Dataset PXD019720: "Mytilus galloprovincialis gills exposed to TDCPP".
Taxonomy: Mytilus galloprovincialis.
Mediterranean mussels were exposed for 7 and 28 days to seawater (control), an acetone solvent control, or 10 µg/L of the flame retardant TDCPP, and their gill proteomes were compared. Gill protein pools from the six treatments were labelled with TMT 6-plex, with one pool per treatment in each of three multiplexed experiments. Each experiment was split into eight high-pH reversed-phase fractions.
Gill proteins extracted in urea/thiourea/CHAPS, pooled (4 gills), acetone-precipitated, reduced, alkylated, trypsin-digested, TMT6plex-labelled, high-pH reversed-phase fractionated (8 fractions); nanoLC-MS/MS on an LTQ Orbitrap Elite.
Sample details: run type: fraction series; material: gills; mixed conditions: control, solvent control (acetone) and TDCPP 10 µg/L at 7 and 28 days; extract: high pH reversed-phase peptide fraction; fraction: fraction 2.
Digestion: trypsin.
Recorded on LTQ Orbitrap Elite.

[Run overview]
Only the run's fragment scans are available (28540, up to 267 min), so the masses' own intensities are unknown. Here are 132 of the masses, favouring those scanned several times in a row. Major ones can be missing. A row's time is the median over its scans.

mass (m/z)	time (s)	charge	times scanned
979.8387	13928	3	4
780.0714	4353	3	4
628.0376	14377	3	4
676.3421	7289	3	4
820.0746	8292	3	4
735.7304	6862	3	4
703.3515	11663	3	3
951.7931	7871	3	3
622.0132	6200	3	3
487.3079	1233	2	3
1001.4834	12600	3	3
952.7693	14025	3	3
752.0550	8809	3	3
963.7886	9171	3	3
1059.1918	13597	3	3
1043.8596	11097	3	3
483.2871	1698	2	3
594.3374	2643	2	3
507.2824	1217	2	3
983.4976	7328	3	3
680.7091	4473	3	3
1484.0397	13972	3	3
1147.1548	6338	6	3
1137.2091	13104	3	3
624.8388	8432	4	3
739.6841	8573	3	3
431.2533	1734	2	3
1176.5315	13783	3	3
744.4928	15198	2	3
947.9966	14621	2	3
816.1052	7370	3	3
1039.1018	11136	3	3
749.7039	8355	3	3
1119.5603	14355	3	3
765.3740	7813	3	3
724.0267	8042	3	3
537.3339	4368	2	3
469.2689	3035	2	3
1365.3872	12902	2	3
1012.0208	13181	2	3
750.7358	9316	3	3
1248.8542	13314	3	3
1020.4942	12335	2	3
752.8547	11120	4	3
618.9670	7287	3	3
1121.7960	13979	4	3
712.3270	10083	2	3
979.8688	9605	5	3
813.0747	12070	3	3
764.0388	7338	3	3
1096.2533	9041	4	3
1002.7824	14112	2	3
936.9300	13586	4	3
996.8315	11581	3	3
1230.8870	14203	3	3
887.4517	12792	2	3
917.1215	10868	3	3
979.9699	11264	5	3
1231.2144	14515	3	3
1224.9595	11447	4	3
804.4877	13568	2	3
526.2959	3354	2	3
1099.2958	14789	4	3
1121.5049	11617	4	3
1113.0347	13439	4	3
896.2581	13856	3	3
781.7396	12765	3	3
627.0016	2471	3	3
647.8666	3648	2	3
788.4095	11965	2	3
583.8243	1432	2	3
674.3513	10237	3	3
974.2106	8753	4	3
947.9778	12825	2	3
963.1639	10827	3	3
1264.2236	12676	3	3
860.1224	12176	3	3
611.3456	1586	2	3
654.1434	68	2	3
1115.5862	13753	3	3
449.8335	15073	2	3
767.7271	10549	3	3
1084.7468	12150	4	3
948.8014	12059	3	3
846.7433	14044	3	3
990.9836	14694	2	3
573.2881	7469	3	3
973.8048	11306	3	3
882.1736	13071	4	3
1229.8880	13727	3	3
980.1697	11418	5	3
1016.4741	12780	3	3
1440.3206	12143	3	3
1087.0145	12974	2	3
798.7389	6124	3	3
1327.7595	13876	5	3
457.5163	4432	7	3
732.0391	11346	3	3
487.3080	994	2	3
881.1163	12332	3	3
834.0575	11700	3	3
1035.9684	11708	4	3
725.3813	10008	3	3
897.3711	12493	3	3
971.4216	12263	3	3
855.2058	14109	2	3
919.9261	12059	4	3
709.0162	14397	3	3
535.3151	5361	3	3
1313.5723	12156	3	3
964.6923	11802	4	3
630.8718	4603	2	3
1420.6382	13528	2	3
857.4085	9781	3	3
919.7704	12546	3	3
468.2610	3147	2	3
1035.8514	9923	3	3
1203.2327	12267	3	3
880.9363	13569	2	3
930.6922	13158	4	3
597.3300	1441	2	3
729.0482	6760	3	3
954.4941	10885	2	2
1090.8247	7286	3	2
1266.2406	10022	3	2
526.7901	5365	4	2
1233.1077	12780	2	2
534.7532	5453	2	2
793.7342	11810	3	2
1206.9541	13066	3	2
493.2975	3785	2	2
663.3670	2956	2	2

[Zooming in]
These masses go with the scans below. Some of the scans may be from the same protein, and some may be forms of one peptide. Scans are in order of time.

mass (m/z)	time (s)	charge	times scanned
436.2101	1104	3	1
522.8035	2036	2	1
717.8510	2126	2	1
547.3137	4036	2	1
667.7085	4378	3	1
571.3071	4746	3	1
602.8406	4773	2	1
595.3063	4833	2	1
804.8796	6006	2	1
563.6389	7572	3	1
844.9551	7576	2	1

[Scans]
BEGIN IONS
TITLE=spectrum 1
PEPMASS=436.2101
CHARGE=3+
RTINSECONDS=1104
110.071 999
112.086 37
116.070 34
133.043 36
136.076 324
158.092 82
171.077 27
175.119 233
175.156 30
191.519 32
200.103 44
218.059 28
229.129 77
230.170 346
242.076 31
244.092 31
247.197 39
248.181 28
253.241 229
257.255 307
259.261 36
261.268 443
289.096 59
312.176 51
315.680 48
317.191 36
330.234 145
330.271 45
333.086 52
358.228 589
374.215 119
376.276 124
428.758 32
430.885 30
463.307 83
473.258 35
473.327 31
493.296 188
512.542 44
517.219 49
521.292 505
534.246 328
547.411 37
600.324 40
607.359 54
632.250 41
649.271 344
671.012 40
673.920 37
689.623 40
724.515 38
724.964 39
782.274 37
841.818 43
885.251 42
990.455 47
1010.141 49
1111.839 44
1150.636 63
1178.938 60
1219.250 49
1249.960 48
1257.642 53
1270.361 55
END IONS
Assigned peaks:
175.12	y1 +R
317.19	y3 +AA
374.22	y4 +G
534.25	y5 +C(cam)
649.27	y6 +D
358.23	b1 +(tmt)-Q
521.29	b2 +Y
158.09	y1-NH3
229.13	y2-NH3
517.22	y5-NH3
632.25	y6-NH3
330.23	a1
493.30	a2
200.10	GAA internal
218.06	C(cam)G internal
289.10	C(cam)GA internal
333.09	DC(cam)G internal
110.07	immonium H
112.09	immonium R-NH3
133.04	immonium C(cam)
136.08	immonium Y
230.17	whole tag
Assignment: (tmt)-QYHDC(cam)GAAR (99%)
Source protein: Fibrinogen-related protein 8 (A0A0C5Q4F6)

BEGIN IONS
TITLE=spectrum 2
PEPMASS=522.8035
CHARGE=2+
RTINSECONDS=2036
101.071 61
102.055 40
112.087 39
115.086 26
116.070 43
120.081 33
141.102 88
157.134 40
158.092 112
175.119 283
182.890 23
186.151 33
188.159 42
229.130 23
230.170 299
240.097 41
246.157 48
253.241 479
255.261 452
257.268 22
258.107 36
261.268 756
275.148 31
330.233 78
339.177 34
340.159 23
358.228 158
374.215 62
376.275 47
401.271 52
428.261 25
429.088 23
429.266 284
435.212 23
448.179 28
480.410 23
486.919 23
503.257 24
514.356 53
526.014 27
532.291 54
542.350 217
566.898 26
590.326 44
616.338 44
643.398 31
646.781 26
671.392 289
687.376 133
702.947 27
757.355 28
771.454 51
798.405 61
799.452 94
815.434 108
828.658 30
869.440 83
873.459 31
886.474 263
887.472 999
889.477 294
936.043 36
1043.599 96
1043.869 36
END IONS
Assigned peaks:
175.12	y1 +R
246.16	y2 +A
374.22	y3 +Q
503.26	y4 +E
616.34	y5 +I
687.38	y6 +A
358.23	b1 +(tmt)-Q
429.27	b2 +A
542.35	b3 +I
671.39	b4 +E
799.45	b5 +Q
158.09	y1-NH3
229.13	y2-NH3
330.23	a1
401.27	a2
514.36	a3
643.40	a4
771.45	a5
101.07	immonium Q
102.06	immonium E
112.09	immonium R-NH3
230.17	whole tag
Assignment: (tmt)-QAIEQAR (99%)
Source protein: Probable glutamine--tRNA ligase (MGAL_10B092239B, A0A8B6FWA8)

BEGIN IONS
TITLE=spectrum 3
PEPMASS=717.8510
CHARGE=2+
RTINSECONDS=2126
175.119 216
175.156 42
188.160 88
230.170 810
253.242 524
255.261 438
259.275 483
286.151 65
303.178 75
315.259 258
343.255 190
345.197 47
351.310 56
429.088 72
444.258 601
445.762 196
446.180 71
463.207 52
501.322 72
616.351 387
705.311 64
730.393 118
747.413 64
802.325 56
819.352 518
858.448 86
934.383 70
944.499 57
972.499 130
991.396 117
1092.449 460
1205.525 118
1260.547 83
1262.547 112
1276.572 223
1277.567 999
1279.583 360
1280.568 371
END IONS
Assigned peaks:
175.12	y1 +R
303.18	y2 +Q
463.21	y3 +C(cam)
705.31	y5 +QN
819.35	y6 +N
934.38	y7 +D
991.40	y8 +G
1092.45	y9 +T
343.26	b1 +(tmt)-I
501.32	b3 +TG
616.35	b4 +D
730.39	b5 +N
858.45	b6 +Q
972.50	b7 +N
286.15	y2-NH3
446.18	y3-NH3
802.33	y6-NH3
315.26	a1
944.50	a7
230.17	whole tag
Assignment: (tmt)-ITGDNQNC(cam)QR (99%)
Source protein: Far upstream element-binding protein (MGAL_10B027877, A0A8B6FWW3)

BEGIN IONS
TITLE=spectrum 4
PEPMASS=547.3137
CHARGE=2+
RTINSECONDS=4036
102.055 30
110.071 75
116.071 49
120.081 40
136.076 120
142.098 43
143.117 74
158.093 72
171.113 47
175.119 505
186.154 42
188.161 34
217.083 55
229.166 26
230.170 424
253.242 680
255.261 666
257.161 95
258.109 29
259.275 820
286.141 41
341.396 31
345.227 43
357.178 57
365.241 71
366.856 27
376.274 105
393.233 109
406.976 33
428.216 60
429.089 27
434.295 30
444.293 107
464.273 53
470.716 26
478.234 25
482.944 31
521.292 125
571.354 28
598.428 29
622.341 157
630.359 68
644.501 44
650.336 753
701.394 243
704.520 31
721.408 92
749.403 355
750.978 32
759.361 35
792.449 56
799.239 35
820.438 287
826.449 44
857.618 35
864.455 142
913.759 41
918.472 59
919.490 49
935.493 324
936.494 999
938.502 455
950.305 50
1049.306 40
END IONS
Assigned peaks:
175.12	y1 +R
345.23	y3 +AV
444.29	y4 +V
630.36	y6 +GE
701.39	y7 +A
393.23	b1 +(tmt)-Y
464.27	b2 +A
521.29	b3 +G
650.34	b4 +E
749.40	b5 +V
820.44	b6 +A
158.09	y1-NH3
257.16	y2-NH3
365.24	a1
622.34	a4
721.41	a5
792.45	a6
258.11	AGE internal
286.14	GEV internal
357.18	AGEV internal
102.06	immonium E
136.08	immonium Y
230.17	whole tag
Assignment: (tmt)-YAGEVAVR (99%)
Source protein: NADH dehydrogenase [ubiquinone] 1 alpha subcomplex subunit 9, mitochondrial (MGAL_10B029615, A0A8B6DFM5)

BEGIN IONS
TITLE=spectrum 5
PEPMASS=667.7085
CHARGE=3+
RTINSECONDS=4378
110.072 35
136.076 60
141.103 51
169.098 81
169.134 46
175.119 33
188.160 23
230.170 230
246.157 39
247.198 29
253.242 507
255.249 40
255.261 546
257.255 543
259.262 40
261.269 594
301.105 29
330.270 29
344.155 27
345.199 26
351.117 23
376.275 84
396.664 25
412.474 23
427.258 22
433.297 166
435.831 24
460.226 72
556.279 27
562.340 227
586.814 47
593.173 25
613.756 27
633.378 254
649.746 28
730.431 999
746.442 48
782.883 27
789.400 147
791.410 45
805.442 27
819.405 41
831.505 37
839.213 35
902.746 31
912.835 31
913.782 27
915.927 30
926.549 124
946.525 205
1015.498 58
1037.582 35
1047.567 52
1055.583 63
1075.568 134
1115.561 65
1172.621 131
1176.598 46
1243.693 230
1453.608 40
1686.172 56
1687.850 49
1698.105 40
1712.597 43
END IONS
Assigned peaks:
376.28	y1 +K(tmt)
433.30	y2 +G
562.34	y3 +E
633.38	y4 +A
730.43	y5 +P
926.55	y7 +PV
345.20	b1 +(tmt)-D
831.51	b3 +K(tmt)E
946.53	b4 +D
1075.57	b5 +E
1172.62	b6 +P
586.81	b6++
1037.58	y8-H2O
1047.57	a5
230.17	whole tag
Assignment: (tmt)-DK(tmt)EDEPVPAEGK(tmt) (99%)
Source protein: Myosin heavy chain 6/7 (MGAL_10B051510, A0A8B6GIB3)

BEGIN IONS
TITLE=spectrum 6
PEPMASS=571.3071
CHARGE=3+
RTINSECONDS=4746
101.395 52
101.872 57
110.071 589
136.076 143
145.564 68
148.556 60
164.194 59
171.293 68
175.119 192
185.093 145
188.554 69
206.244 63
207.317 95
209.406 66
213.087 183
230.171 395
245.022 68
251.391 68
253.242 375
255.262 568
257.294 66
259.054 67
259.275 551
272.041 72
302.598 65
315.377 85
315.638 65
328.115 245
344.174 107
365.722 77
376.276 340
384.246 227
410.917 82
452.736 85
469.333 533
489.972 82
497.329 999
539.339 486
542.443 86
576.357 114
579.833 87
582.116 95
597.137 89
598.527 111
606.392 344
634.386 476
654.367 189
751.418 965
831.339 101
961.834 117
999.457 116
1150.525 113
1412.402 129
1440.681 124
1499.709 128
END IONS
Assigned peaks:
376.28	y1 +K(tmt)
539.34	y2 +Y
654.37	y3 +D
751.42	y4 +P
384.25	b2 +(tmt)-PG
497.33	b3 +I
634.39	b4 +H
469.33	a3
606.39	a4
185.09	PD-CO internal
213.09	PD internal
328.12	PDD internal
110.07	immonium H
136.08	immonium Y
230.17	whole tag
Assignment: (tmt)-PGIHPDDPDYK(tmt) (99%)
Source protein: Myosin heavy chain 6/7 (MGAL_10B051510, A0A8B6GIB3)

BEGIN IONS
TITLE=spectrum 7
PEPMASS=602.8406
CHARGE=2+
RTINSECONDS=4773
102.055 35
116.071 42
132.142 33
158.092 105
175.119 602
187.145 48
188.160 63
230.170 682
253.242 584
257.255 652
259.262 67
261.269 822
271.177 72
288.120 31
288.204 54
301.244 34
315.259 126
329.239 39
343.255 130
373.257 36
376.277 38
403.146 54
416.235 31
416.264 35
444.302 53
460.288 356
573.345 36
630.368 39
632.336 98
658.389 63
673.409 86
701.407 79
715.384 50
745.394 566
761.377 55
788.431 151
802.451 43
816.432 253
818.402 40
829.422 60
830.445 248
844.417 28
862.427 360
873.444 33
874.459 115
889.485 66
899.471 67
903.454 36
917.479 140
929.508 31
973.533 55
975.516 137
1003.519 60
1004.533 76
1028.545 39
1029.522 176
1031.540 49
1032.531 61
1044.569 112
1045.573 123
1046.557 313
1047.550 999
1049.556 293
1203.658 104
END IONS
Assigned peaks:
175.12	y1 +R
288.20	y2 +L
460.29	y4 +AT
632.34	y6 +GD
761.38	y7 +E
862.43	y8 +T
343.26	b1 +(tmt)-I
444.30	b2 +T
573.35	b3 +E
630.37	b4 +G
745.39	b5 +D
816.43	b6 +A
917.48	b7 +T
158.09	y1-NH3
271.18	y2-NH3
844.42	y8-H2O
899.47	b7-H2O
315.26	a1
788.43	a6
889.49	a7
288.12	TEG internal
403.15	TEGD internal
102.06	immonium E
230.17	whole tag
Assignment: (tmt)-ITEGDATLR (99%)
Source protein: Probable glutamine--tRNA ligase (MGAL_10B092239B, A0A8B6FWA8)

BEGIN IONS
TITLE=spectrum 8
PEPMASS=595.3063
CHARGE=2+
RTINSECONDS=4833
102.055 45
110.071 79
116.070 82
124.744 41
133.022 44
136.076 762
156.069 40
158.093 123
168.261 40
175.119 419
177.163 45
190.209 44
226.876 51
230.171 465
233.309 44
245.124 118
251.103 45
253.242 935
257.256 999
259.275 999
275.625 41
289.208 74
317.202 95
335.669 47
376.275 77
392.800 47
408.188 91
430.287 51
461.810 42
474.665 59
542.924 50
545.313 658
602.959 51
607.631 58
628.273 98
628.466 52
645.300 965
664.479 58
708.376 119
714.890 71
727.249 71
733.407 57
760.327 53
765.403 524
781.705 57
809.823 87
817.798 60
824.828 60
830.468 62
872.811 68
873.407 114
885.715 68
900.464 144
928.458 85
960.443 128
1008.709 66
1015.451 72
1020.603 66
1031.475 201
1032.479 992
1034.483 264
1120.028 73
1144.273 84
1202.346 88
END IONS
Assigned peaks:
175.12	y1 +R
645.30	y5
760.33	y6 +D
873.41	y7 +L
317.20	b1 +(tmt)-S
430.29	b2 +L
545.31	b3 +D
708.38	b4 +Y
765.40	b5 +G
928.46	b6 +Y
158.09	y1-NH3
245.12	y2-NH3
408.19	y3-NH3
628.27	y5-NH3
289.21	a1
900.46	a6
136.08	immonium Y
230.17	whole tag
Assignment: (tmt)-SLDYGYSR (99%)
Source protein: Purple acid phosphatase (MGAL_10B050541, A0A8B6CEP5)

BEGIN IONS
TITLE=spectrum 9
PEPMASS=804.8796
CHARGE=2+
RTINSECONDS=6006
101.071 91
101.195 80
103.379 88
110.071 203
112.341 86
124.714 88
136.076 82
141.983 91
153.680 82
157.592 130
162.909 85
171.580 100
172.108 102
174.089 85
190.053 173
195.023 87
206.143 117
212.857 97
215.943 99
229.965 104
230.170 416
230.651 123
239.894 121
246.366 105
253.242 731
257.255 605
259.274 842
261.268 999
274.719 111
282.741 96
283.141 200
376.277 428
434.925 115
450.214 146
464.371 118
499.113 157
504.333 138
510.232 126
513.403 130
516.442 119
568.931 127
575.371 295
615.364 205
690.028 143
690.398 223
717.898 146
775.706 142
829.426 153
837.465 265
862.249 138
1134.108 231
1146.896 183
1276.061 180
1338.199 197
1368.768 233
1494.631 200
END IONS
Assigned peaks:
376.28	y1 +K(tmt)
504.33	y2 +Q
575.37	y3 +A
690.40	y4 +D
837.47	y5 +F
190.05	b1 +(ac)-M(ox)
101.07	immonium Q
230.17	whole tag
Assignment: (ac)-M(ox)DAGGPGQFDAQK(tmt) (90%)
Source protein: Far upstream element-binding protein (MGAL_10B027877, A0A8B6FWW3)

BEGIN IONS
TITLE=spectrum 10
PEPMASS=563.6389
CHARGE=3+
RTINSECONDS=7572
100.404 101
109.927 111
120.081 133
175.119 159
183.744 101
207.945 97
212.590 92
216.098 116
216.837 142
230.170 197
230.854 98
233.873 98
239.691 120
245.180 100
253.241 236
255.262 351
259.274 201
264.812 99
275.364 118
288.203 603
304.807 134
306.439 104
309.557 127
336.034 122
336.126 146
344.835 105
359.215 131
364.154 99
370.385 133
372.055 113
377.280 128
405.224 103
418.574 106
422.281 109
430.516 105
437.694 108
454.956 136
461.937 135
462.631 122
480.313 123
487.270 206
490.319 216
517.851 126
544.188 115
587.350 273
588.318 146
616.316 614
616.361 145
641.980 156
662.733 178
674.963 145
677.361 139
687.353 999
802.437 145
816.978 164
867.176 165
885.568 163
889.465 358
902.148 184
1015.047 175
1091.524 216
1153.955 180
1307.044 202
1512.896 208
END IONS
Assigned peaks:
175.12	y1 +R
288.20	y2 +L
587.35	y5 +LAD
802.44	y7 +SQ
889.47	y8 +S
359.22	b1 +(tmt)-E
487.27	b2 +Q
616.32	b3 +E
687.35	b4 +A
588.32	a3
230.17	whole tag
Assignment: (tmt)-EQEALSSQLADLR (99%)
Source protein: Golgi integral membrane protein 4 (MGAL_10B053528, A0A8B6G398)

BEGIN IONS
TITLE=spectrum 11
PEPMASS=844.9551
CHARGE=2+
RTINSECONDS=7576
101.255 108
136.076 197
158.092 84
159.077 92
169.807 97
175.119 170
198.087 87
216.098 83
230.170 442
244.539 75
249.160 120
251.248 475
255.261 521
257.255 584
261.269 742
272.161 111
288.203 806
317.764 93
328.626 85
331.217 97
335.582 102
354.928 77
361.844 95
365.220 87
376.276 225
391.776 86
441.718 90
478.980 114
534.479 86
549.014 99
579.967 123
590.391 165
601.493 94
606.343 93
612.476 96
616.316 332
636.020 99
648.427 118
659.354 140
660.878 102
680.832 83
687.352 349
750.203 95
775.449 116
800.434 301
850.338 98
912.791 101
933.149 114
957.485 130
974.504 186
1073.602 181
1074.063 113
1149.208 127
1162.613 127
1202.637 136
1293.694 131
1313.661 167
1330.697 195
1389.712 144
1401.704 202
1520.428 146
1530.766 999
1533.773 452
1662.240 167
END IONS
The same neutral mass as scan 10, at another charge and at about the same time. The peaks in common include scan 10's b3, b4, y1 and y2.
Assigned peaks:
175.12	y1 +R
288.20	y2 +L
1073.60	y10
1202.64	y11 +E
1330.70	y12 +Q
616.32	b3 +(tmt)-EQE
687.35	b4 +A
800.43	b5 +L
974.50	b7 +SS
1401.70	b11
158.09	y1-NH3
1313.66	y12-NH3
331.22	a1
659.35	a4
272.16	ALS internal
230.17	whole tag
Assignment: (tmt)-EQEALSSQLADLR (99%)
Source protein: Golgi integral membrane protein 4 (MGAL_10B053528, A0A8B6G398)

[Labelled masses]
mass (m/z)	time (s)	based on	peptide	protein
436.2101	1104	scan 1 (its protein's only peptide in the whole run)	(tmt)-QYHDC(cam)GAAR	Fibrinogen-related protein 8 (A0A0C5Q4F6) (rests on one peptide)
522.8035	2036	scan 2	(tmt)-QAIEQAR	Probable glutamine--tRNA ligase (A0A8B6FWA8)
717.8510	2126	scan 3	(tmt)-ITGDNQNC(cam)QR	Far upstream element-binding protein (A0A8B6FWW3)
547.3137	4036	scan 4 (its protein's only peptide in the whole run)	(tmt)-YAGEVAVR	NADH dehydrogenase [ubiquinone] 1 alpha subcomplex subunit 9, mitochondrial (A0A8B6DFM5) (rests on one peptide)
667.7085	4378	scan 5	(tmt)-DK(tmt)EDEPVPAEGK(tmt)	Myosin heavy chain 6/7 (A0A8B6GIB3)
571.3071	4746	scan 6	(tmt)-PGIHPDDPDYK(tmt)	Myosin heavy chain 6/7 (A0A8B6GIB3)
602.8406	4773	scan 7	(tmt)-ITEGDATLR	Probable glutamine--tRNA ligase (A0A8B6FWA8)
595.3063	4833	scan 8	(tmt)-SLDYGYSR	Purple acid phosphatase (A0A8B6CEP5)
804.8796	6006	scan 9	(ac)-M(ox)DAGGPGQFDAQK(tmt)	Far upstream element-binding protein (A0A8B6FWW3)
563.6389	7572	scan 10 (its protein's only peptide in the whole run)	(tmt)-EQEALSSQLADLR	Golgi integral membrane protein 4 (A0A8B6G398) (rests on one peptide)
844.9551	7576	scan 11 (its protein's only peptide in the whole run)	(tmt)-EQEALSSQLADLR	Golgi integral membrane protein 4 (A0A8B6G398) (rests on one peptide)

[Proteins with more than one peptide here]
- Scans 2 and 7: 2 peptides of Probable glutamine--tRNA ligase (MGAL_10B092239B, A0A8B6FWA8). These scans cover residues 35-41 and 411-419 of its 851 residues.
- Scans 3 and 9: 2 peptides of Far upstream element-binding protein (MGAL_10B027877, A0A8B6FWW3). These scans cover residues 1-13 and 262-271 of its 727 residues.
- Scans 5 and 6: 2 peptides of Myosin heavy chain 6/7 (MGAL_10B051510, A0A8B6GIB3). These scans cover residues 2-12 and 205-216 of its 1743 residues.